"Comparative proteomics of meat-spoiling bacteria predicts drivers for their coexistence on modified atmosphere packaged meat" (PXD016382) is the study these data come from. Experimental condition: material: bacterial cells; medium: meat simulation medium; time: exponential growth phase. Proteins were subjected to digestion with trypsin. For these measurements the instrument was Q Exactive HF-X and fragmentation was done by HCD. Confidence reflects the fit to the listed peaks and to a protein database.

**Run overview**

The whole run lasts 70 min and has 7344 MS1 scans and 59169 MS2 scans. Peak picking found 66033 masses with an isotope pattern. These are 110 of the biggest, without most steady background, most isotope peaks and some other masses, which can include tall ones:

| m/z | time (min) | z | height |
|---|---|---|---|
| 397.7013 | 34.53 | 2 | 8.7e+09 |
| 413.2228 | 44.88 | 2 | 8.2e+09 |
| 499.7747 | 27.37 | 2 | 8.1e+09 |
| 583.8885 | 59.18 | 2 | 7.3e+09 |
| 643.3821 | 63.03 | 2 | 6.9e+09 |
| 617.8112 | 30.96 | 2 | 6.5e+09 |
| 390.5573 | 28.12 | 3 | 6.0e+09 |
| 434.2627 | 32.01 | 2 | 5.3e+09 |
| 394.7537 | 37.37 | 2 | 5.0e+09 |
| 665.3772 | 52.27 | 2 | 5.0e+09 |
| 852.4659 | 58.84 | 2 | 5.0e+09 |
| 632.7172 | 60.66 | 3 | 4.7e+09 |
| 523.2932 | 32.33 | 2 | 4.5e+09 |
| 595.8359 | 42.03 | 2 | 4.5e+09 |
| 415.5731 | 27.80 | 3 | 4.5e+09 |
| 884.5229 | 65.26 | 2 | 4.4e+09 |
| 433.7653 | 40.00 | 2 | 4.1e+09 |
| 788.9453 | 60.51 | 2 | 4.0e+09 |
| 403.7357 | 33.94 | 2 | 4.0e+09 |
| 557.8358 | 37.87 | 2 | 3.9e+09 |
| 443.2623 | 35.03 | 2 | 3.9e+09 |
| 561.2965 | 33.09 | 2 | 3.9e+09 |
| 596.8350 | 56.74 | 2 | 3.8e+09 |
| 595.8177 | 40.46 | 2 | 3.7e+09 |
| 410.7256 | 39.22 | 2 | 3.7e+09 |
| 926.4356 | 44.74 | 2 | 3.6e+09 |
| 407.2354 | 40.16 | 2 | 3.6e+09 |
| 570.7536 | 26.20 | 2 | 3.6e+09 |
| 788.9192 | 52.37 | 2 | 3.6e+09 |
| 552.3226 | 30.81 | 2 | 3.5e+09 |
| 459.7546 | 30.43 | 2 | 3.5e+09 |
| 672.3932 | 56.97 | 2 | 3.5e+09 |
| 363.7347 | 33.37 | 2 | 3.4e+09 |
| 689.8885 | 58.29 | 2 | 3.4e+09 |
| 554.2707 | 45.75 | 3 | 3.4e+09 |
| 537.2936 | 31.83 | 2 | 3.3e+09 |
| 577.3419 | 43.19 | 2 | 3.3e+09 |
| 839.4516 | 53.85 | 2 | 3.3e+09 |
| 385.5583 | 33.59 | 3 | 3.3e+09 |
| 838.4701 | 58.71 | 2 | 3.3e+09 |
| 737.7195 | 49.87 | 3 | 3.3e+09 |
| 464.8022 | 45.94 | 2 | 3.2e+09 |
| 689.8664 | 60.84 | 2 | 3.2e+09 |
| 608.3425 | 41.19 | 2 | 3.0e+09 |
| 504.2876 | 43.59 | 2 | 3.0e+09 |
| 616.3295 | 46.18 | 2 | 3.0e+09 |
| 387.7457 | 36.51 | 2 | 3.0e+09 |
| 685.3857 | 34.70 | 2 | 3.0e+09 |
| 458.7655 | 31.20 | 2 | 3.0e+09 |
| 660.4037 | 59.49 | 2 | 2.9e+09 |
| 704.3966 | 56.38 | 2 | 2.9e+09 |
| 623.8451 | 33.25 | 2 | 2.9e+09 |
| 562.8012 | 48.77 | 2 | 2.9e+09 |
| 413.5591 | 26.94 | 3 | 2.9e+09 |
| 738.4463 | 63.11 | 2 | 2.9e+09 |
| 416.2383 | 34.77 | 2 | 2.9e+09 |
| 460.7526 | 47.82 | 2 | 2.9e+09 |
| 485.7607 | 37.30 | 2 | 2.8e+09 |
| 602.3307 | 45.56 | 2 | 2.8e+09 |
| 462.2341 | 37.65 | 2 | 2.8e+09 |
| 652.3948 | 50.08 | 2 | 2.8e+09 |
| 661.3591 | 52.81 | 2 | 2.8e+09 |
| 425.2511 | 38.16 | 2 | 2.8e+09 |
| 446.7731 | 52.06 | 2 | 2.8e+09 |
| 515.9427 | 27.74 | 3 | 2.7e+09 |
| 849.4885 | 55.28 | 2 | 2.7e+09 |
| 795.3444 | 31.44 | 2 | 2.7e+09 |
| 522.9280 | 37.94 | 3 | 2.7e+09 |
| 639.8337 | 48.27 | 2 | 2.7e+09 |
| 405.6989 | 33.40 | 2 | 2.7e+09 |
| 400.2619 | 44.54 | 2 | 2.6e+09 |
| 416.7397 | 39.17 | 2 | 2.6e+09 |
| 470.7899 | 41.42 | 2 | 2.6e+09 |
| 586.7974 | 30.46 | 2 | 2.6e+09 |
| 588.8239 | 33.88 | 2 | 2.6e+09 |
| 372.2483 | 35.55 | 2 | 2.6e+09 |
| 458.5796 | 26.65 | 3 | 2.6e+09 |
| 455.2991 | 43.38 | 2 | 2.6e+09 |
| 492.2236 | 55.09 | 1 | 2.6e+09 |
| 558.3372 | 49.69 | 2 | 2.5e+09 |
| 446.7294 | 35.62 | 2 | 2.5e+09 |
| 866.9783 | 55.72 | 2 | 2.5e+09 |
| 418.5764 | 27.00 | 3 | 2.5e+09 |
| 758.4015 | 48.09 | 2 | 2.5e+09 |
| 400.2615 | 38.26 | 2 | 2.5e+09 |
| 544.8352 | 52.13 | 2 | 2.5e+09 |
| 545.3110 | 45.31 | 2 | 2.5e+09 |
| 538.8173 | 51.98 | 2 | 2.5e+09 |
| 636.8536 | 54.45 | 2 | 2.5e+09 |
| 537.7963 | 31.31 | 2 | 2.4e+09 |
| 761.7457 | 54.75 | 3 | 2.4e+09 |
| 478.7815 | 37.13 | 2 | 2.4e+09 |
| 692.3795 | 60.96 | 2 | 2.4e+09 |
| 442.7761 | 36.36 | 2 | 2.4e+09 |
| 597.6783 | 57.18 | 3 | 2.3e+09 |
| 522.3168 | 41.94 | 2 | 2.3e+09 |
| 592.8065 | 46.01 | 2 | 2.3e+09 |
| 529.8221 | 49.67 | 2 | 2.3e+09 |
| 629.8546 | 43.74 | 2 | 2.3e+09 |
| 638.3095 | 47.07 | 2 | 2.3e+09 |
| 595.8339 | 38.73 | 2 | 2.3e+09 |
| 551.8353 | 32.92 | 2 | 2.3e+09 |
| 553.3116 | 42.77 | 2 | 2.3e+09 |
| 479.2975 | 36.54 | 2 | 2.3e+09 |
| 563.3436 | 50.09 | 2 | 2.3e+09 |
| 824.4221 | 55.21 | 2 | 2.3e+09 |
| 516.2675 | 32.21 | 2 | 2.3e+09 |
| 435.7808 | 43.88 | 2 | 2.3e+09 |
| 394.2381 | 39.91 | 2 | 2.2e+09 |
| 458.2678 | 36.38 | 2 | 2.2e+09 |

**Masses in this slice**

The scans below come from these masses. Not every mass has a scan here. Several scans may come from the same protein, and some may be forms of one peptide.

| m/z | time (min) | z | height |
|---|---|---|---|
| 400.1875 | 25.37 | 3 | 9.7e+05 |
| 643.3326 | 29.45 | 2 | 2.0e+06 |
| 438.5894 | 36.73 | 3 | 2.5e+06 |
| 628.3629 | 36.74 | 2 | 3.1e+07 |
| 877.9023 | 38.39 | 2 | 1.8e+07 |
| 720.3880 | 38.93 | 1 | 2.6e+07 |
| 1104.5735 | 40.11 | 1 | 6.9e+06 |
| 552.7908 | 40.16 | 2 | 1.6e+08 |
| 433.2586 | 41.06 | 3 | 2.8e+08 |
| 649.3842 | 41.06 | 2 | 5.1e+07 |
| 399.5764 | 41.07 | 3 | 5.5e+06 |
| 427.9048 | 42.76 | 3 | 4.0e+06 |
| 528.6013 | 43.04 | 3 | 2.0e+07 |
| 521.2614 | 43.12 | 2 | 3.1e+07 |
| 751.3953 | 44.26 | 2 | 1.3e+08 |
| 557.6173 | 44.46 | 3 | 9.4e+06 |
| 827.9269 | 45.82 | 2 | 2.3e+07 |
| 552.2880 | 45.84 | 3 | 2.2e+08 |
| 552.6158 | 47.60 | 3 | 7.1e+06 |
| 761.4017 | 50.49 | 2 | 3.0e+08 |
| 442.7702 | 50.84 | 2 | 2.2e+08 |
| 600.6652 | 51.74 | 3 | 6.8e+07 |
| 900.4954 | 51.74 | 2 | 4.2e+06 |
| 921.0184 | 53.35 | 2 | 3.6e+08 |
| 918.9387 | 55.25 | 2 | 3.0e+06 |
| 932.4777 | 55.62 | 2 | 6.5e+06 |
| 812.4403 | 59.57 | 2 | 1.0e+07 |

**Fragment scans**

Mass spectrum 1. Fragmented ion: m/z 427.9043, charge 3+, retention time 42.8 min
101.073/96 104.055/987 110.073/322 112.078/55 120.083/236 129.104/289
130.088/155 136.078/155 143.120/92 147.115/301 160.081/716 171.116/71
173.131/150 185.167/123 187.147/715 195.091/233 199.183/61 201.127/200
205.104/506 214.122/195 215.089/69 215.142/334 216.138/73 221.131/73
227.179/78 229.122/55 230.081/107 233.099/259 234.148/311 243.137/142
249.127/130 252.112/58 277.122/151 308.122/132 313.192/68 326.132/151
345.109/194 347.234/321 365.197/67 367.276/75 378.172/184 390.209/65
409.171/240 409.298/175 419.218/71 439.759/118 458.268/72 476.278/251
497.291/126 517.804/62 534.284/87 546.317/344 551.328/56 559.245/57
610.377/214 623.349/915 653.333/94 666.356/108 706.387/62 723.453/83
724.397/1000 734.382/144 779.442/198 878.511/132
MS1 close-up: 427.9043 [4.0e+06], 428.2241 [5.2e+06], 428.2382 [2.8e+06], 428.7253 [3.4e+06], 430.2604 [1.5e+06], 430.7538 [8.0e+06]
Annotated peaks: {"187.147": "a2", "215.142": "b2", "110.073": "imm H", "147.115": "y1", "129.104": "y1-H2O", "610.377": "y5", "130.088": "y1-NH3", "497.291": "y4", "534.284": "y9^2", "559.245": "b5"}
Peptide call: TLDNDILNHVK (0.90)
Protein: Cell shape-determining protein MreB (mbl, A0A1D2JY36)

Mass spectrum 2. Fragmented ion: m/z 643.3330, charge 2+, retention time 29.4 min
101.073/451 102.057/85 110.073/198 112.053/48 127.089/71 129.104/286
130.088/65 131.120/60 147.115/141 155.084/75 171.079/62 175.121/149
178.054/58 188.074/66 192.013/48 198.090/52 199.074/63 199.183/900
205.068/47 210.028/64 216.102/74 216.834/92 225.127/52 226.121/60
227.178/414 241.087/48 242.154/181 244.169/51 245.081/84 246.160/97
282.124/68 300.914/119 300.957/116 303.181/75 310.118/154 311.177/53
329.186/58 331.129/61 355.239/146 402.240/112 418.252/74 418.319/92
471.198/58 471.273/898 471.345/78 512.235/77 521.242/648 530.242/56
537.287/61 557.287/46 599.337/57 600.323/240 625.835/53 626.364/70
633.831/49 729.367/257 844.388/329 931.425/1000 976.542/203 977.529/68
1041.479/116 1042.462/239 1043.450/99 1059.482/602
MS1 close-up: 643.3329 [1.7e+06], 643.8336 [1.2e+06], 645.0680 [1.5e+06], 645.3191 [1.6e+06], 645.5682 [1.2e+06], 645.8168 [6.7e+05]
Annotated peaks: {"931.425": "y8", "199.183": "a2", "471.273": "y4", "521.242": "y9-H2O^2", "1059.482": "y9", "101.073": "imm Q", "227.178": "b2", "844.388": "y7", "729.367": "y6", "600.323": "y5", "1042.462": "y9-NH3", "242.154": "int LQ", "175.121": "y1", "355.239": "b3", "1041.479": "y9-H2O", "246.160": "y2", "102.057": "imm E", "245.081": "int DE", "216.102": "int QS", "331.129": "int QSD", "226.121": "int PQ", "329.186": "int LQS", "530.242": "y9^2", "311.177": "int LQS-H2O", "198.090": "int QS-H2O"}
Peptide call: ILQSDEEPQAR (0.99)
Protein: Putative metal-dependent protease/peptidase YugP (BTBSAS_110066, A0A2X0PY45)

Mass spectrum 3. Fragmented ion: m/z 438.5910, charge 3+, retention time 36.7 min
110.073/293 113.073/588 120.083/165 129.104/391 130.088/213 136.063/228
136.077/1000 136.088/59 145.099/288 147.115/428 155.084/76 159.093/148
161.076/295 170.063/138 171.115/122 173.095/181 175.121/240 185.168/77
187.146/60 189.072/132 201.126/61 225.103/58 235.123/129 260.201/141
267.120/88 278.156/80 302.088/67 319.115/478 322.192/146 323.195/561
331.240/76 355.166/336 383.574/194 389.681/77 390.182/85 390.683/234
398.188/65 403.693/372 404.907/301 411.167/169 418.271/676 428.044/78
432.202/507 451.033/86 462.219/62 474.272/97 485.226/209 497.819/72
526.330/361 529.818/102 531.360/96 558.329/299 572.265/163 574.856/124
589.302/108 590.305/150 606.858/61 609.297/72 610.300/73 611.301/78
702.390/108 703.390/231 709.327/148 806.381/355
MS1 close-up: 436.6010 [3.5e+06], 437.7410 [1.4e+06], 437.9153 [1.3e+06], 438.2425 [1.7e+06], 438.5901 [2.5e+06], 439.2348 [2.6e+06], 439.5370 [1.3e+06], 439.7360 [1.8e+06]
Annotated peaks: {"558.329": "y10^2", "175.121": "y1", "171.115": "a2", "529.818": "y9^2", "606.858": "y11^2"}
Peptide call: TPGSIVAIRPM[+15.9949]R (0.90)
Protein: Cell shape-determining protein MreB (mbl, A0A1D2JY36)

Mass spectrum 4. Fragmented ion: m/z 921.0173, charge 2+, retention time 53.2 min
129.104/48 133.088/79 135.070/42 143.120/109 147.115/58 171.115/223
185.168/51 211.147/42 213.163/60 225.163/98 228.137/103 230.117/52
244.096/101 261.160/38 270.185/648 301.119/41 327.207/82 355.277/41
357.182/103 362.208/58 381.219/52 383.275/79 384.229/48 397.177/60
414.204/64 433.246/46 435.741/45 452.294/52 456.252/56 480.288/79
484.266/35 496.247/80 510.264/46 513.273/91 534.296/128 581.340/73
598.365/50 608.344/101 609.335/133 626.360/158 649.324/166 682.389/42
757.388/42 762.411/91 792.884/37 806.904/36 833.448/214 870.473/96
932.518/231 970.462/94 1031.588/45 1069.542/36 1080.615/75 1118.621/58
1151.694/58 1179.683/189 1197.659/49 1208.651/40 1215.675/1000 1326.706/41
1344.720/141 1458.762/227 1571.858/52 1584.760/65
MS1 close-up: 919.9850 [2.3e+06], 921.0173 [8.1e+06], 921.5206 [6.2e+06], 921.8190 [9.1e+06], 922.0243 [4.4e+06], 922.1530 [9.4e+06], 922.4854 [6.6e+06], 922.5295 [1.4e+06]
Annotated peaks: {"1215.675": "y12", "270.185": "b3", "932.518": "y9", "1458.762": "y14", "171.115": "b2", "833.448": "y8", "649.324": "y6", "626.360": "b6", "1344.720": "y13", "609.335": "b6-NH3", "534.296": "y5", "143.120": "a2", "228.137": "int LN", "357.182": "int LNE", "608.344": "y12^2", "244.096": "int NE", "762.411": "y7", "327.207": "int VLN", "480.288": "b5-NH3", "213.163": "int IV", "1118.621": "y11", "362.208": "y3", "147.115": "y1", "456.252": "int VLNE", "1571.858": "y15", "185.168": "int IV-CO", "598.365": "a6", "1197.659": "y12-H2O", "129.104": "y1-H2O", "433.246": "y4", "1031.588": "y10", "1326.706": "y13-H2O", "261.160": "y2"}
Peptide call: GIVLNEPSVVALDTATNK (0.99)
Protein: Cell shape-determining protein MreB (mbl, A0A1D2JY36)

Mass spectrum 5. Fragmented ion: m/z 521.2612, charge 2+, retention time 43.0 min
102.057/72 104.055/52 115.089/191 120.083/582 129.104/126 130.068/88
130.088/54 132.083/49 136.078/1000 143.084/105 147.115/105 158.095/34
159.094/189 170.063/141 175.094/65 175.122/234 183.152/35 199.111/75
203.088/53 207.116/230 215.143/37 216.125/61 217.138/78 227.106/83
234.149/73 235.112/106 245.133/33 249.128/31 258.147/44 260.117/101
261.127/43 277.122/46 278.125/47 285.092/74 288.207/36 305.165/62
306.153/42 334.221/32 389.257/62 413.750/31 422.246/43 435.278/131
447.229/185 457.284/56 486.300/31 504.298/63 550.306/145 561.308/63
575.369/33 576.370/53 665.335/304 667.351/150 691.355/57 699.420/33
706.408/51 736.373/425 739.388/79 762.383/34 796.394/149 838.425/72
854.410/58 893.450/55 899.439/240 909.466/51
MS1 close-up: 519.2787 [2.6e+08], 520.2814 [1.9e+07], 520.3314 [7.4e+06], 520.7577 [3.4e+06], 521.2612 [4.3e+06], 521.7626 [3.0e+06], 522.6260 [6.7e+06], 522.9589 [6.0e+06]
Annotated peaks: {"136.078": "imm Y", "120.083": "imm F", "736.373": "y6", "665.335": "y5", "899.439": "y7", "175.122": "y1", "207.116": "int AY-CO", "115.089": "a2", "550.306": "y4", "435.278": "y3", "235.112": "int AY", "143.084": "b2", "306.153": "b3", "288.207": "y2", "158.095": "y1-NH3"}
Peptide call: AAYADDFIR (0.99)
Protein: ABC transporter ATP-binding protein (BTBSAS_160006, A0A1D2L2S1)
Likely also present: FPEYDTLR/2 at m/z 520.76, with b2 245.133, y3 389.257, y5 667.351, y6 796.394, y7 893.450

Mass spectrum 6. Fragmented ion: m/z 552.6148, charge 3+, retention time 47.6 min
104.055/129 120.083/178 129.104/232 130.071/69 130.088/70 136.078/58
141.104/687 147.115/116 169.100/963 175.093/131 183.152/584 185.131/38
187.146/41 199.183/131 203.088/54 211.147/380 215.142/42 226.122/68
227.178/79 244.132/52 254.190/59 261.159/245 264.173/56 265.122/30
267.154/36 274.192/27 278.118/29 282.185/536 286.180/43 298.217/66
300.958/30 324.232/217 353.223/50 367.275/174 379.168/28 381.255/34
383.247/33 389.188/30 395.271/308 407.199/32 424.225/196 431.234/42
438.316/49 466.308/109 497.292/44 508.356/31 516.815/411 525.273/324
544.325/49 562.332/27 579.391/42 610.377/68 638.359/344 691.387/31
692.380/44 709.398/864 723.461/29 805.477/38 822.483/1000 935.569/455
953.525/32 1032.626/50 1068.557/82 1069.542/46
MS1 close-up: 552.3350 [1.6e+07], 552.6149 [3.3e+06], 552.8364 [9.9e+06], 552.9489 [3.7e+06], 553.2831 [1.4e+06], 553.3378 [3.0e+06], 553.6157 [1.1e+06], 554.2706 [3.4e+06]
Relative to scan 1, this peptide measures about 374.13 Da heavier. Shared peaks include scan 1's y1, y4 and y5.
Annotated peaks: {"129.104": "y1-H2O", "175.093": "a2", "104.055": "imm M", "147.115": "y1", "1068.557": "y9", "130.088": "y1-NH3", "610.377": "y5", "203.088": "b2", "497.292": "y4", "383.247": "y3", "953.525": "y8", "723.461": "y6"}
Peptide call: MAGNTLDN[+0.9840]DILNHVK (0.85)
Protein: Cell shape-determining protein MreB (mbl, A0A1D2JY36)

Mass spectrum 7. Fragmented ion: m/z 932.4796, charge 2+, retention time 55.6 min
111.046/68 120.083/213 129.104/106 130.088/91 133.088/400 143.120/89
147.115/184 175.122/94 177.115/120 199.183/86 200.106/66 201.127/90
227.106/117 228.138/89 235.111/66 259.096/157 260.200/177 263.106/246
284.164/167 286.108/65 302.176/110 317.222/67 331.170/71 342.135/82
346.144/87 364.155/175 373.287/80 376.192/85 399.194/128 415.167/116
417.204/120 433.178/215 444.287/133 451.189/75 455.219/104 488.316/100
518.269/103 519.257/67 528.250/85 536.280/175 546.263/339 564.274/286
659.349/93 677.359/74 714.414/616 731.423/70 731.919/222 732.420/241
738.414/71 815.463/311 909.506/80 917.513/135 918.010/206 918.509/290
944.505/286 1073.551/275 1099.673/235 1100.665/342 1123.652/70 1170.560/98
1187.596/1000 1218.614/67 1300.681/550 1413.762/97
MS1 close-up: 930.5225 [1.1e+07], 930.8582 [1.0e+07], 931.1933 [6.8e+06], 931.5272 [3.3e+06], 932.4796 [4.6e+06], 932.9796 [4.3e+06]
Annotated peaks: {"1187.596": "y10", "714.414": "y6", "1300.681": "y11", "546.263": "b5-H2O", "815.463": "y7", "564.274": "b5", "944.505": "y8", "1073.551": "y9", "263.106": "b2", "433.178": "b4-H2O", "120.083": "imm F", "147.115": "y1", "260.200": "y2", "536.280": "a5", "364.155": "b3", "284.164": "int TSL-H2O", "259.096": "int EE", "417.204": "int DTSL", "227.106": "int PE", "302.176": "int TSL", "129.104": "y1-H2O", "455.219": "int PEDI", "488.316": "y4", "1170.560": "y10-NH3", "1413.762": "y12", "659.349": "b6-H2O", "130.088": "y1-NH3", "201.127": "int SL", "228.138": "int IN", "346.144": "b3-H2O", "342.135": "int PED", "373.287": "y3", "451.189": "b4", "677.359": "b6", "235.111": "a2"}
Peptide call: FDTSLINEETPEDIIK (0.99)
Protein: Phospholipase A2-like central domain-containing protein (BTBSAS_310003, A0A2X0RXP2)

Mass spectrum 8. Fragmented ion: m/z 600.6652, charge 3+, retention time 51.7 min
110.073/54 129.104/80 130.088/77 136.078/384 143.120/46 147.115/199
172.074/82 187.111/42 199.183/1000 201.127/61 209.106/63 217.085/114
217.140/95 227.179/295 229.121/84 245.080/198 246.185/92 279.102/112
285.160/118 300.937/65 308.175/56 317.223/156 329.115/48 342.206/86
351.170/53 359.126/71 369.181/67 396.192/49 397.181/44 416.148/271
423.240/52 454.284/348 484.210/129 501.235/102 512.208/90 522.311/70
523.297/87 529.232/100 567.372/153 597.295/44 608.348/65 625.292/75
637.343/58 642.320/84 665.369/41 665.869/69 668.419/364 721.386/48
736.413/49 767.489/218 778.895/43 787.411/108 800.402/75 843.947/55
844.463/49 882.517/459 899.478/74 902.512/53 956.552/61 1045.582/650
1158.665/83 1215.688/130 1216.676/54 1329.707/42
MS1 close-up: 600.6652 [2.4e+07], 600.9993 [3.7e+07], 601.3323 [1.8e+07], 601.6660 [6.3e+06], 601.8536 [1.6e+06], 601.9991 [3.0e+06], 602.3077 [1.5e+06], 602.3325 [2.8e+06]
Annotated peaks: {"199.183": "a2", "1045.582": "y9", "882.517": "y8", "136.078": "imm Y", "668.419": "y6", "454.284": "y4", "227.179": "b2", "416.148": "int DENG", "767.489": "y7", "147.115": "y1", "245.080": "int DE", "317.223": "y3", "567.372": "y5", "1215.688": "y11", "285.160": "int NGL", "217.085": "int DE-CO", "279.102": "int YD", "787.411": "y14^2", "246.185": "y2", "523.297": "y9^2", "342.206": "b3", "229.121": "int LD", "642.320": "b6", "1158.665": "y10", "172.074": "int NG", "129.104": "y1-H2O", "130.088": "y1-NH3", "625.292": "b6-NH3", "359.126": "int DEN", "608.348": "y11^2", "209.106": "int HA", "201.127": "int VT", "308.175": "int HAV", "843.947": "y15^2", "110.073": "imm H", "423.240": "int TIHA", "721.386": "y13-NH3^2", "778.895": "y14-NH3^2", "665.369": "y12^2"}
Peptide call: ILDENGLYDVTIHAVK (0.99)
Protein: Putative metal-dependent protease/peptidase YugP (BTBSAS_110066, A0A2X0PY45)

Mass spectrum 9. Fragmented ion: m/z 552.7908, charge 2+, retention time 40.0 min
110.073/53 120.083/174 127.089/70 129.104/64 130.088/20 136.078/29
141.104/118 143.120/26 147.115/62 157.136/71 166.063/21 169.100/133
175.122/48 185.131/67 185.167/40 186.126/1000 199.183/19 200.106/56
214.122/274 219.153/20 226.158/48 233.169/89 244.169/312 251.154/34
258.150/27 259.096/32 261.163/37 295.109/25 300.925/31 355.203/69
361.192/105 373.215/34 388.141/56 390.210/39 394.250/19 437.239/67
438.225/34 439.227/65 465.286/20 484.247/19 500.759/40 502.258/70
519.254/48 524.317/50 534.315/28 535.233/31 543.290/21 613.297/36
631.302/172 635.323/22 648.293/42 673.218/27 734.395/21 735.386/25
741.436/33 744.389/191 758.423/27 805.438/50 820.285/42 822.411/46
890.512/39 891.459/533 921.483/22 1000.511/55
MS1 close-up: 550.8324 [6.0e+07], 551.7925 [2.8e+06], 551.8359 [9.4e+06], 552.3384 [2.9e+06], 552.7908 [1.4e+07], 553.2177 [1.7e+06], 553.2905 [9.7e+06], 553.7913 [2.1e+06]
Annotated peaks: {"186.126": "a2", "891.459": "y7", "244.169": "y2", "214.122": "b2", "744.389": "y6", "120.083": "imm F", "631.302": "y5", "361.192": "b3", "233.169": "int FI-CO", "502.258": "y4", "355.203": "y3-H2O", "129.104": "y1-H2O", "147.115": "y1", "388.141": "int EEE", "519.254": "int FIEE", "226.158": "y2-H2O", "390.210": "int FIE", "261.163": "int FI", "613.297": "y5-H2O", "373.215": "y3", "259.096": "int EE", "130.088": "y1-NH3", "484.247": "y4-H2O"}
Peptide call: NVFIEEEPK (0.99)
Protein: Cell shape-determining protein MreB (mbl, A0A1D2JY36)

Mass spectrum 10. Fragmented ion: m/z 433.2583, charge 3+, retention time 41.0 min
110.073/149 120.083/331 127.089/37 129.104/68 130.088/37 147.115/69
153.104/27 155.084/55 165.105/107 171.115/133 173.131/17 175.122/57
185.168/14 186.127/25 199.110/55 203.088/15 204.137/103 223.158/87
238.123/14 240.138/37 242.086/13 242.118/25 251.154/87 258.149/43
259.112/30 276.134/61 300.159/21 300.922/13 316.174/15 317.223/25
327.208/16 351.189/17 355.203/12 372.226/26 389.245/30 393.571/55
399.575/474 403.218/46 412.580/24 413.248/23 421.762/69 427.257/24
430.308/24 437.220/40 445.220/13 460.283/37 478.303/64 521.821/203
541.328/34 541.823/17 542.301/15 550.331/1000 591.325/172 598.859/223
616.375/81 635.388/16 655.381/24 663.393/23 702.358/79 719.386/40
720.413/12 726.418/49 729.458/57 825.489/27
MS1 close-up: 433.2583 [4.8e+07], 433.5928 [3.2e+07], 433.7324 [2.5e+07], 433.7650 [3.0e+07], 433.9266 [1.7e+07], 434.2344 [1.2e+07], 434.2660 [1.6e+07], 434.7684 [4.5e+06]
Relative to scan 3, this peptide measures about 16.00 Da lighter. The peaks in common include scan 3's y1. Moved by the same mass, divided by the ion's charge: that scan's y9^2 to 521.821, y10^2 to 550.331, y11^2 to 598.859.
Annotated peaks: {"550.331": "y10^2", "399.575": "y11^3", "598.859": "y11^2", "521.821": "y9^2", "171.115": "a2", "421.762": "y7^2", "478.303": "y8^2", "175.122": "y1", "155.084": "int PG", "199.110": "b2", "726.418": "y6-NH3", "403.218": "y3", "258.149": "int GSI", "240.138": "int GSI-H2O", "127.089": "int PG-CO", "541.328": "y10-H2O^2", "825.489": "y7-NH3", "372.226": "y6^2", "242.118": "int PGS", "427.257": "precursor-H2O^3", "655.381": "y5-NH3", "413.248": "y7-NH3^2", "541.823": "y10-NH3^2", "238.123": "b3-H2O", "355.203": "int PGSI"}
Peptide call: TPGSIVAIRPMR (0.99)
Protein: Cell shape-determining protein MreB (mbl, A0A1D2JY36)
Likely also present: HLADLLGK/2 at m/z 433.76, with y1 147.115, y2 204.137, b2 251.154, y3 317.223, y4 430.308, b4 437.220, y6 616.375, b6 663.393, b7 720.413, y7 729.458

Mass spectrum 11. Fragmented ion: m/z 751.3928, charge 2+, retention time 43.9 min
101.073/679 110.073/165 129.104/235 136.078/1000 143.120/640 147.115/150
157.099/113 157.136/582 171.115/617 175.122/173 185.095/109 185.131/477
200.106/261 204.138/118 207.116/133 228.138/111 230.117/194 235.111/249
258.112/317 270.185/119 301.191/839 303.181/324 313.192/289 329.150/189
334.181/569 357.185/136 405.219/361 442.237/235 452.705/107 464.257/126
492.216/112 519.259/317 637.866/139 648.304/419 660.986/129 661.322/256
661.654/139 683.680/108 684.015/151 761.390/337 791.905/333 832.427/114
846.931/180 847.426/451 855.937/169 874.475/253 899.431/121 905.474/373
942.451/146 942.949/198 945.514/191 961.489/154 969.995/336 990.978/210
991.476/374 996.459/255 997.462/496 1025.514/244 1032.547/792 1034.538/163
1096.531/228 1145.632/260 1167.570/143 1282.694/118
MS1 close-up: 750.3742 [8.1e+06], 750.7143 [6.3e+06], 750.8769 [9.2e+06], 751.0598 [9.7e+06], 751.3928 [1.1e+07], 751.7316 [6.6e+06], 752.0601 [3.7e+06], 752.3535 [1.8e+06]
Annotated peaks: nothing assigned
Peptide call: unidentified

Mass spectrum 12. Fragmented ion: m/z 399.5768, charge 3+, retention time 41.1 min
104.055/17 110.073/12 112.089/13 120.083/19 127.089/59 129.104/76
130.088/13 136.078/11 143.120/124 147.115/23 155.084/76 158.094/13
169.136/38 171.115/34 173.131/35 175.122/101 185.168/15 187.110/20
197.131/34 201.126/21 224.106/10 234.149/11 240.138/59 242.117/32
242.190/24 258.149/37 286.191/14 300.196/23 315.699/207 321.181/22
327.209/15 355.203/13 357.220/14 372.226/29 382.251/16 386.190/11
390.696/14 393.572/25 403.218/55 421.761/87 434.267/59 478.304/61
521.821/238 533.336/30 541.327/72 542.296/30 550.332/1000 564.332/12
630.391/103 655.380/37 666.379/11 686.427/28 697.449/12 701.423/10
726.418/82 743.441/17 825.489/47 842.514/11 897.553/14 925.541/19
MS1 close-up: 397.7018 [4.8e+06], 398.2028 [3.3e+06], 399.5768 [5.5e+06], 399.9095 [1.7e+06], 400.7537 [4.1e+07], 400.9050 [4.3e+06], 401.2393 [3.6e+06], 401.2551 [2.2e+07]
Against scan 10, the neutral mass is about 101.04 Da lighter. The two peak together, so the shorter may have broken off the longer in the ion source. Shared peaks include scan 10's y1, y3, y6^2, y7^2, y8^2, y9^2 and y10^2.
Annotated peaks: {"550.332": "y10^2", "521.821": "y9^2", "143.120": "int VA-CO", "175.122": "y1", "421.761": "y7^2", "726.418": "y6-NH3", "155.084": "b2", "541.327": "y10-H2O^2", "478.304": "y8^2", "127.089": "a2", "240.138": "int GSI-H2O", "403.218": "y3", "825.489": "y7-NH3", "655.380": "y5-NH3", "258.149": "int GSI", "173.131": "int SI-CO", "171.115": "int VA", "242.117": "b3", "542.296": "y4-NH3", "372.226": "y6^2", "393.572": "precursor-H2O^3", "300.196": "int SIV", "201.126": "int SI", "104.055": "imm M", "743.441": "y6", "327.209": "a4", "357.220": "int GSIV", "158.094": "y1-NH3", "355.203": "b4", "112.089": "imm R-NH3", "386.190": "y3-NH3", "842.514": "y7", "224.106": "b3-H2O"}
Peptide call: PGSIVAIRPMR (0.99)
Protein: Cell shape-determining protein MreB (mbl, A0A1D2JY36)

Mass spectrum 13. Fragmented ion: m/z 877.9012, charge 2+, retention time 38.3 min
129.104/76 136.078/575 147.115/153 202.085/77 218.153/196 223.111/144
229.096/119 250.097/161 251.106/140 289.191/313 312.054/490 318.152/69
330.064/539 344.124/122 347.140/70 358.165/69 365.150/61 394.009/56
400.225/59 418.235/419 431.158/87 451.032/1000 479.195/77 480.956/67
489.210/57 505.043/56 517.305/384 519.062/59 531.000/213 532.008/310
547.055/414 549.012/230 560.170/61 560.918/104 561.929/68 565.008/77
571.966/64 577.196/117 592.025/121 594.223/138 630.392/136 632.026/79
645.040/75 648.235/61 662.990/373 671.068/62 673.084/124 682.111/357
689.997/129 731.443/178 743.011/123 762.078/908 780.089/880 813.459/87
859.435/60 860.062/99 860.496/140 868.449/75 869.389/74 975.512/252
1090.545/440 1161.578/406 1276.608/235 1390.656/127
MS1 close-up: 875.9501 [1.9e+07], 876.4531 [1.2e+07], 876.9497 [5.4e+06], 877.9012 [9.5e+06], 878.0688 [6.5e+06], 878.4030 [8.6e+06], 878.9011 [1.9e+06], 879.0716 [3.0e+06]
Annotated peaks: {"136.078": "imm Y", "1090.545": "y10", "418.235": "y4", "1161.578": "y11", "517.305": "y5", "289.191": "y3", "975.512": "y9", "1276.608": "y12", "218.153": "y2", "731.443": "y7", "147.115": "y1", "223.111": "a2", "251.106": "b2", "594.223": "b5", "630.392": "y6", "1390.656": "y13", "344.124": "int NND", "577.196": "b5-NH3", "431.158": "int SNND", "479.195": "b4", "129.104": "y1-H2O", "869.389": "precursor-NH3^2", "347.140": "b3-H2O", "648.235": "b6-NH3", "365.150": "b3", "400.225": "y4-H2O"}
Peptide call: YSNNDADDETIVEAAK (0.99)
Protein: ABC transporter ATP-binding protein (BTBSAS_160006, A0A1D2L2S1)

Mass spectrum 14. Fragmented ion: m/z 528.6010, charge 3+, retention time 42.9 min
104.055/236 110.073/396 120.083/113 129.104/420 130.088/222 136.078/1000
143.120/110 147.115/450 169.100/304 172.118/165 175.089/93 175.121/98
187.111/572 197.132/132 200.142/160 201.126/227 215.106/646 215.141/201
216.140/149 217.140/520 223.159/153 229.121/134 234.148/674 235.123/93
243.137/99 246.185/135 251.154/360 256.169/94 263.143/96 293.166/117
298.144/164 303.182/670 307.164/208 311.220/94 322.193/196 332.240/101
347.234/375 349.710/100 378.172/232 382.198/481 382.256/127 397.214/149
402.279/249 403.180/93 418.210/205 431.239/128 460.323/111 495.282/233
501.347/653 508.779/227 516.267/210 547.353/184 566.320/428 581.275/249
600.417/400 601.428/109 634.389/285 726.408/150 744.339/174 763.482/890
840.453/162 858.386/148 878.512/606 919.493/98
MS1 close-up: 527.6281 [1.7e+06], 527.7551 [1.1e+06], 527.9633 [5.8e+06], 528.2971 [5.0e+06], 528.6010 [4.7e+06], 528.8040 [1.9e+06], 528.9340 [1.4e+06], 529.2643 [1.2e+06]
Annotated peaks: {"136.078": "imm Y", "303.182": "y2", "581.275": "y4", "104.055": "imm M", "516.267": "b4", "307.164": "b5^2", "418.210": "y3", "744.339": "y5", "840.453": "b7", "726.408": "b6", "858.386": "y6", "175.121": "y1", "403.180": "b3"}
Peptide call: MDRLPLNYYDQR (0.99)
Protein: ABC transporter ATP-binding protein (BTBSAS_160006, A0A1D2L2S1)

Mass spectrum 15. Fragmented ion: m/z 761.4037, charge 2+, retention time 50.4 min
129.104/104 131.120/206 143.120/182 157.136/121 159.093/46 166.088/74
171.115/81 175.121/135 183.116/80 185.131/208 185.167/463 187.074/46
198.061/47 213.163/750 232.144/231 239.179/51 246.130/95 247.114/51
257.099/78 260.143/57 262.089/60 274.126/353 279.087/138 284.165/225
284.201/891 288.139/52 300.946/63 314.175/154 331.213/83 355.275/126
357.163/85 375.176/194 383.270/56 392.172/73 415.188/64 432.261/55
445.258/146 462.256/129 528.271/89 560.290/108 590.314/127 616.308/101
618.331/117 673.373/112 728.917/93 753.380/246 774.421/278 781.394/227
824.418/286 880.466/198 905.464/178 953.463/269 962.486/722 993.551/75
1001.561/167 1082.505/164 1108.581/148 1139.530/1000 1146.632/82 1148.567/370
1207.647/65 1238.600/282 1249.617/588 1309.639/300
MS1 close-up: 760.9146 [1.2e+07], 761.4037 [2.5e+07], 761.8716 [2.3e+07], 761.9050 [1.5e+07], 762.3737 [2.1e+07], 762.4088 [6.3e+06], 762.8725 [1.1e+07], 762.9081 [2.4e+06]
Annotated peaks: {"1139.530": "y10", "284.201": "b3", "213.163": "b2", "185.167": "a2", "1309.639": "y12", "824.418": "y7", "1238.600": "y11", "953.463": "y8", "753.380": "y6", "232.144": "y2", "143.120": "int AV-CO", "1082.505": "y9", "175.121": "y1", "462.256": "y4", "590.314": "y5", "355.275": "a4", "331.213": "y3", "171.115": "int AV", "415.188": "int VGEE", "383.270": "b4", "288.139": "int MVG", "187.074": "int GE"}
Peptide call: VLAVGEEAYQMVGR (0.99)
Protein: Cell shape-determining protein MreB (mbl, A0A1D2JY36)
Likely also present: IAEVDIVYGEGISR/2 at m/z 760.92, with b2 185.131, b3 314.175, y4 432.261, b5 528.271, y6 618.331, y7 781.394, y8 880.466, y9 993.551, y10 1108.581, y11 1207.647

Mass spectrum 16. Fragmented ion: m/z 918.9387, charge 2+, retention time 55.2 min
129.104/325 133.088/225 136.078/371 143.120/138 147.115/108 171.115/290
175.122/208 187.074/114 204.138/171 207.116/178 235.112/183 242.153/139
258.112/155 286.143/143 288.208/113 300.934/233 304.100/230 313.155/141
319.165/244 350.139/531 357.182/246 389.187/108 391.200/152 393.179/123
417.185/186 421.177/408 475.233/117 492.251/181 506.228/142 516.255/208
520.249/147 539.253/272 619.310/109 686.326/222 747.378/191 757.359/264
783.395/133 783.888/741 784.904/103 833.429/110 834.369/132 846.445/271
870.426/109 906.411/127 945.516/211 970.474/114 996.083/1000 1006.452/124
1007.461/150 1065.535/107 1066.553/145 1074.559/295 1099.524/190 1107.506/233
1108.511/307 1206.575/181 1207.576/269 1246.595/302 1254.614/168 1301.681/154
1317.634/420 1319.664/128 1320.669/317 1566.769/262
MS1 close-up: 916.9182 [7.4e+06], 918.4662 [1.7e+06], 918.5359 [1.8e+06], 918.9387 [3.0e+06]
Annotated peaks: {"350.139": "b3", "1317.634": "y12", "421.177": "b4", "136.078": "imm Y", "129.104": "y1-H2O", "1246.595": "y11", "539.253": "y5", "757.359": "y7", "357.182": "int ADAV", "319.165": "y3", "686.326": "y6", "1099.524": "y10", "235.112": "b2", "492.251": "a5", "207.116": "a2", "204.138": "y2", "258.112": "int ADA", "520.249": "b5", "286.143": "int DAV", "242.153": "int AVA", "970.474": "y9", "147.115": "y1"}
Peptide call: YADAVAFENVAFGYN[+0.9840]GK (0.99)
Protein: ABC transporter ATP-binding protein (BTBSAS_160006, A0A1D2L2S1)

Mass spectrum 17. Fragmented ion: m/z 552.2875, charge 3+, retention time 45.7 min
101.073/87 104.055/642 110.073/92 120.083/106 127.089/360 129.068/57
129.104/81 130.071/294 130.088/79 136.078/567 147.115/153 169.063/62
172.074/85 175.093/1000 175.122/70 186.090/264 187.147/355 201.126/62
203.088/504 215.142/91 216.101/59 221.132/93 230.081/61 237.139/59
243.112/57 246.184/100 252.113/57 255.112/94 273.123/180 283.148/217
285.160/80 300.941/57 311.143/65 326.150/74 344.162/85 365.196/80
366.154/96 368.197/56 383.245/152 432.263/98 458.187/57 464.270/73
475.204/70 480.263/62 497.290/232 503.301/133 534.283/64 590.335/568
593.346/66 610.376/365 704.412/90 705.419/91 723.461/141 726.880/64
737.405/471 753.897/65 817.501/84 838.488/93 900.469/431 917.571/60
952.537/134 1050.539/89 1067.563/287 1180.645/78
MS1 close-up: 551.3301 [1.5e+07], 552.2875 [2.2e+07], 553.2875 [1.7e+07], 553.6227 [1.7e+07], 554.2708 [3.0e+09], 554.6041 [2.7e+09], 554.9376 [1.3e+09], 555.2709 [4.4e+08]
Relative to scan 6, this peptide measures about 0.98 Da lighter. Shared peaks include that scan's b2, y1, y3, y4, y5 and y6. Moved by the same mass: scan 6's y8 to 952.537, y9 to 1067.563.
Annotated peaks: {"175.093": "a2", "104.055": "imm M", "203.088": "b2", "610.376": "y5", "187.147": "int TL-CO", "1067.563": "y9", "497.290": "y4", "273.123": "int GNT", "147.115": "y1", "383.245": "y3", "723.461": "y6", "952.537": "y8", "246.184": "y2", "255.112": "int GNT-H2O", "838.488": "y7", "110.073": "imm H", "215.142": "int TL", "1050.539": "y9-NH3", "101.073": "int AG-CO", "172.074": "int GN", "344.162": "int AGNT", "129.104": "y1-H2O", "365.196": "int LNH", "130.088": "y1-NH3", "1180.645": "y10", "464.270": "int LNHV", "475.204": "b5", "593.346": "y5-NH3", "753.897": "y14-NH3^2", "726.880": "y13^2", "534.283": "y9^2", "480.263": "y4-NH3", "230.081": "int DN", "237.139": "int HV", "216.101": "int NT", "243.112": "int AGN", "252.113": "int NH", "129.068": "int AG"}
Peptide call: MAGNTLDNDILNHVK (0.99)
Protein: Cell shape-determining protein MreB (mbl, A0A1D2JY36)

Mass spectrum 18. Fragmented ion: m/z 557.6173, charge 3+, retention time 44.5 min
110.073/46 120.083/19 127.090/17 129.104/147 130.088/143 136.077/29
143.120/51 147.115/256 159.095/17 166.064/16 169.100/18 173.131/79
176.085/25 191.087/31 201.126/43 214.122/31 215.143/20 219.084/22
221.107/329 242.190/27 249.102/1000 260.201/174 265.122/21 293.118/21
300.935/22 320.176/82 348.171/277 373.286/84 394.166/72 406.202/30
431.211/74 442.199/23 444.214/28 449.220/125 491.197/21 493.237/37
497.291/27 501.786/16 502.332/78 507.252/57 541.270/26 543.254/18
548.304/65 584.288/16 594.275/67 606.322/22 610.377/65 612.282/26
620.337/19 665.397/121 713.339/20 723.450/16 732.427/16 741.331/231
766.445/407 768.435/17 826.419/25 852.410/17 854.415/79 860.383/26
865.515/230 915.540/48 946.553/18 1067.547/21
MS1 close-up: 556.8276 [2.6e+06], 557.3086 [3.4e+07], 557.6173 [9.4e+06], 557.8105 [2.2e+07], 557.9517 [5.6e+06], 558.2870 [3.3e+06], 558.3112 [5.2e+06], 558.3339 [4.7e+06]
Relative to scan 17, this peptide measures about 15.99 Da heavier. Shared peaks include that scan's y1, y4, y5, y6 and y9. Moved by the same mass: scan 17's b2 to 219.084, b5 to 491.197.
Annotated peaks: {"147.115": "y1", "129.104": "y1-H2O", "130.088": "y1-NH3", "610.377": "y5", "110.073": "imm H", "191.087": "a2", "497.291": "y4", "219.084": "b2", "1067.547": "y9", "491.197": "b5", "713.339": "b13^2", "723.450": "y6"}
Peptide call: M[+15.9949]AGNTLDNDILNHVK (0.90)
Protein: Cell shape-determining protein MreB (mbl, A0A1D2JY36)

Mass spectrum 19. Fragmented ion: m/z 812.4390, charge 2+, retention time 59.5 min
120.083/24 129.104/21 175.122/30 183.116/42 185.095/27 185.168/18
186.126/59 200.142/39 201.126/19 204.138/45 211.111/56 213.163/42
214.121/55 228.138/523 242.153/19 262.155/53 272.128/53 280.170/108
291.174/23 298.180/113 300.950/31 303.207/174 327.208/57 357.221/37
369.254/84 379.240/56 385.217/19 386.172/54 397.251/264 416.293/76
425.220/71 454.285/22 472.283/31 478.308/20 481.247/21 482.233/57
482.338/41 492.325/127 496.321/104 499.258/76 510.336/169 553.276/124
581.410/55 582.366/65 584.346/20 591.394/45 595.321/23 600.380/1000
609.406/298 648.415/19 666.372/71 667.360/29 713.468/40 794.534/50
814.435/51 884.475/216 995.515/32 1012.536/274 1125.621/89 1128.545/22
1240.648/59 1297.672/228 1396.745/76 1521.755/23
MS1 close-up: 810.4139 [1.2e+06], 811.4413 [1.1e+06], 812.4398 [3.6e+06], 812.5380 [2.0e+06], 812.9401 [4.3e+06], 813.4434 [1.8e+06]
Annotated peaks: {"228.138": "b2", "1012.536": "y8", "1297.672": "y11", "884.475": "y7", "553.276": "y4", "1125.621": "y9", "1396.745": "y12", "499.258": "b5", "666.372": "y5", "425.220": "y3", "1240.648": "y10", "327.208": "b3", "482.233": "b5-NH3", "211.111": "b2-NH3", "386.172": "int NVGD", "272.128": "int VGD", "262.155": "y2", "200.142": "a2", "995.515": "y8-NH3", "175.122": "y1", "120.083": "imm F", "595.321": "b6-NH3", "481.247": "b5-H2O"}
Peptide call: INVGDIQAFIQYSR (0.99)
Protein: ABC transporter ATP-binding protein (BTBSAS_160006, A0A1D2L2S1)

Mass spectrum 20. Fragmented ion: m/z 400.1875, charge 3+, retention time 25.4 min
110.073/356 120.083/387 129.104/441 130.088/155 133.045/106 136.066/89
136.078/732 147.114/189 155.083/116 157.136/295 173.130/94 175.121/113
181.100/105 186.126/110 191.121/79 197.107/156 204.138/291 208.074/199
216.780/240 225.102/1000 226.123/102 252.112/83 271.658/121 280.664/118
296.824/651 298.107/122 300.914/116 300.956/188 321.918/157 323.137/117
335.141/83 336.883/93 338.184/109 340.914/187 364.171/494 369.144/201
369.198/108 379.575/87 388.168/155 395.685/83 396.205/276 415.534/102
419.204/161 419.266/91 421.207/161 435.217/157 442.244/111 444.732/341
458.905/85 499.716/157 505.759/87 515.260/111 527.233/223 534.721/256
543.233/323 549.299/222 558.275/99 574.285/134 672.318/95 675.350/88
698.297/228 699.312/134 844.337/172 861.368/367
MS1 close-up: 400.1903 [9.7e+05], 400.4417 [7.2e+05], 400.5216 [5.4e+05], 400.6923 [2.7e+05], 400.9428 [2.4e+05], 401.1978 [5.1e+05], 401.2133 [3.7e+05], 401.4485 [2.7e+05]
Annotated peaks: {"136.078": "imm Y", "364.171": "y3", "129.104": "y1-H2O", "861.368": "y7", "110.073": "imm H", "543.233": "y9^2", "204.138": "y2", "534.721": "y9-NH3^2", "698.297": "y6", "527.233": "y4", "147.114": "y1", "844.337": "y7-NH3", "499.716": "y8^2", "388.168": "int SHY", "130.088": "y1-NH3", "186.126": "y2-H2O", "338.184": "b3", "133.045": "imm C(cam)", "558.275": "b5", "672.318": "b6", "173.130": "a2", "335.141": "int YGN"}
Peptide call: LSHYGNYC[+57.0215]GK (0.99)
Protein: Phospholipase A2-like central domain-containing protein (BTBSAS_310003, A0A2X0RXP2)

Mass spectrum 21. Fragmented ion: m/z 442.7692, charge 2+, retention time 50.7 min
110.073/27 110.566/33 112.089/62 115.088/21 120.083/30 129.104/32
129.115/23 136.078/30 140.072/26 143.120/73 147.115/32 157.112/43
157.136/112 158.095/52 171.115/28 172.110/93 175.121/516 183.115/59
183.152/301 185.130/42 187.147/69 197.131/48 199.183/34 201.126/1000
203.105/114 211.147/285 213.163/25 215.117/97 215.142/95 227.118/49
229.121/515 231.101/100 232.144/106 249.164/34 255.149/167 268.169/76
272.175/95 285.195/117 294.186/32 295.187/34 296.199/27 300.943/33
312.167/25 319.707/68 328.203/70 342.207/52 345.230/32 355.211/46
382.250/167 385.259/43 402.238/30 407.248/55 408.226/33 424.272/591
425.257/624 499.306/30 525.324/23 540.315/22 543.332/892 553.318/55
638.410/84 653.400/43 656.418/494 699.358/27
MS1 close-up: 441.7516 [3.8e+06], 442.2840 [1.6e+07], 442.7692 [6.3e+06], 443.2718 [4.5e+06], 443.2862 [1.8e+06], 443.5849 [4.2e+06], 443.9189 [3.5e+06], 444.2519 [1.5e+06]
Annotated peaks: {"201.126": "a2", "543.332": "y5", "425.257": "y4-NH3", "424.272": "y4-H2O", "175.121": "y1", "229.121": "b2", "656.418": "y6", "183.152": "int LP-CO", "211.147": "int LP", "255.149": "y2-NH3", "215.142": "int LT", "272.175": "y2", "638.410": "y6-H2O", "268.169": "int GLP", "143.120": "int GL-CO", "187.147": "int LT-CO", "319.707": "y6-H2O^2", "112.089": "imm R-NH3", "158.095": "y1-NH3", "342.207": "b3", "197.131": "int LT-H2O", "157.112": "y1-H2O", "385.259": "y3", "171.115": "int GL", "525.324": "y5-H2O", "129.115": "imm R"}
Peptide call: DLLTGLPR (0.70)
Protein: Cell shape-determining protein MreB (mbl, A0A1D2JY36), if the peptide is right

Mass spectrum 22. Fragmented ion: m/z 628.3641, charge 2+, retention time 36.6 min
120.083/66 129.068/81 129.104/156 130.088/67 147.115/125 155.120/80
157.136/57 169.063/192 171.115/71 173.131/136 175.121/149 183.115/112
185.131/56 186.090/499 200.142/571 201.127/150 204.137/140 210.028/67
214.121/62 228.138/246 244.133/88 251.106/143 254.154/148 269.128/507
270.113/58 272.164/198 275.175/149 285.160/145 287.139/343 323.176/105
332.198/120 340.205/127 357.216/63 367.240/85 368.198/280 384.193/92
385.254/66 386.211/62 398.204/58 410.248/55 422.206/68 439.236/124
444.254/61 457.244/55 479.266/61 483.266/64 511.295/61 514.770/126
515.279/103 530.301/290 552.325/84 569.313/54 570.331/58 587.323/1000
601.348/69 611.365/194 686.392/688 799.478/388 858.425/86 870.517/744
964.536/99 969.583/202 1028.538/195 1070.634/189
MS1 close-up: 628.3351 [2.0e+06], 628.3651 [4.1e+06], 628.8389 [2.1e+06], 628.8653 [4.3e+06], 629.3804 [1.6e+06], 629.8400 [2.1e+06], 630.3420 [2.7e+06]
Annotated peaks: {"587.323": "y7", "870.517": "y10", "686.392": "y8", "269.128": "b3-H2O", "186.090": "b2", "799.478": "y9", "287.139": "b3", "530.301": "y6", "368.198": "b4-H2O", "969.583": "y11", "272.164": "int TVA", "169.063": "b2-NH3", "1070.634": "y12", "129.104": "y1-H2O", "201.127": "int TV", "275.175": "y3", "254.154": "int VGP", "285.160": "y7-H2O^2", "204.137": "y2", "173.131": "int TV-CO", "147.115": "y1", "439.236": "b5-H2O", "332.198": "y4", "183.115": "int TV-H2O", "384.193": "int PTGAG", "367.240": "int IVGP", "552.325": "b6-H2O", "129.068": "int GA", "171.115": "int VA", "130.088": "y1-NH3", "386.211": "b4", "570.331": "b6", "270.113": "b3-NH3", "157.136": "int AI-CO", "185.131": "int AI", "457.244": "b5", "569.313": "y7-H2O"}
Peptide call: GQTVAIVGPTGAGK (0.99)
Protein: ABC transporter ATP-binding protein (BTBSAS_160006, A0A1D2L2S1)

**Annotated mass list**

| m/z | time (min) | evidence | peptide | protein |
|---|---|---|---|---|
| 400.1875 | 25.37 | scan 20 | LSHYGNYC[+57.0215]GK | Phospholipase A2-like central domain-containing protein (A0A2X0RXP2) |
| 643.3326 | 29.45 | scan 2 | ILQSDEEPQAR | Putative metal-dependent protease/peptidase YugP (A0A2X0PY45) |
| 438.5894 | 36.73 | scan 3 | TPGSIVAIRPM[+15.9949]R | mbl |
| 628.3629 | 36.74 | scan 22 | GQTVAIVGPTGAGK | ABC transporter ATP-binding protein (A0A1D2L2S1) |
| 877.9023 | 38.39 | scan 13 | YSNNDADDETIVEAAK | ABC transporter ATP-binding protein (A0A1D2L2S1) |
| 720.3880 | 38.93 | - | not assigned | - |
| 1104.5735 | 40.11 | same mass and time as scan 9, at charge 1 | NVFIEEEPK | mbl |
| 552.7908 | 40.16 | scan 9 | NVFIEEEPK | mbl |
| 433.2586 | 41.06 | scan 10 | TPGSIVAIRPMR | mbl |
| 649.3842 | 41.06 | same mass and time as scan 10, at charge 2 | TPGSIVAIRPMR | mbl |
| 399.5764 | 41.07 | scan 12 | PGSIVAIRPMR | mbl |
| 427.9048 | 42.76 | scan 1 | TLDNDILNHVK | mbl |
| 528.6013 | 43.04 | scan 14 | MDRLPLNYYDQR | ABC transporter ATP-binding protein (A0A1D2L2S1) |
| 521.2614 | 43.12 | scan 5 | AAYADDFIR | ABC transporter ATP-binding protein (A0A1D2L2S1) |
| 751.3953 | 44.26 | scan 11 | not assigned | - |
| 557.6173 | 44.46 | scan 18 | M[+15.9949]AGNTLDNDILNHVK | mbl |
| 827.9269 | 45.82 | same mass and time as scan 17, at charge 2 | MAGNTLDNDILNHVK | mbl |
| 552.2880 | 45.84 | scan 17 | MAGNTLDNDILNHVK | mbl |
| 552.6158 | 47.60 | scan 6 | MAGNTLDN[+0.9840]DILNHVK | mbl |
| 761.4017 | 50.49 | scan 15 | VLAVGEEAYQMVGR | mbl |
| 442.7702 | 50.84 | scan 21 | DLLTGLPR (uncertain) | mbl, if the peptide is right |
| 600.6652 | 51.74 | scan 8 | ILDENGLYDVTIHAVK | Putative metal-dependent protease/peptidase YugP (A0A2X0PY45) |
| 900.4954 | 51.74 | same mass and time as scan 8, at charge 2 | ILDENGLYDVTIHAVK | Putative metal-dependent protease/peptidase YugP (A0A2X0PY45) |
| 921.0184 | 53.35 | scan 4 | GIVLNEPSVVALDTATNK | mbl |
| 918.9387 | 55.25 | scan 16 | YADAVAFENVAFGYN[+0.9840]GK | ABC transporter ATP-binding protein (A0A1D2L2S1) |
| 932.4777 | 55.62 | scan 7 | FDTSLINEETPEDIIK | Phospholipase A2-like central domain-containing protein (A0A2X0RXP2) |
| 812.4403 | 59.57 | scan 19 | INVGDIQAFIQYSR | ABC transporter ATP-binding protein (A0A1D2L2S1) |

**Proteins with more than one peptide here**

- Scans 1, 3, 4, 6, 9, 10, 12, 15, 17 and 18: 7 peptides of Cell shape-determining protein MreB (mbl, A0A1D2JY36). These scans cover residues 22-65, 124-132 and 176-190 of its 327 residues. Scan 21 may belong here too.
- Scans 2 and 8: 2 peptides of Putative metal-dependent protease/peptidase YugP (BTBSAS_110066, A0A2X0PY45). These scans cover residues 47-62 and 182-192 of its 225 residues.
- Scans 5, 13, 14, 16, 19 and 22: 6 peptides of ABC transporter ATP-binding protein (BTBSAS_160006, A0A1D2L2S1). These scans cover residues 124-135, 295-308, 358-374, 388-401 and 458-482 of its 602 residues.
- Scans 7 and 20: 2 peptides of Phospholipase A2-like central domain-containing protein (BTBSAS_310003, A0A2X0RXP2). These scans cover residues 74-89 and 125-134 of its 199 residues.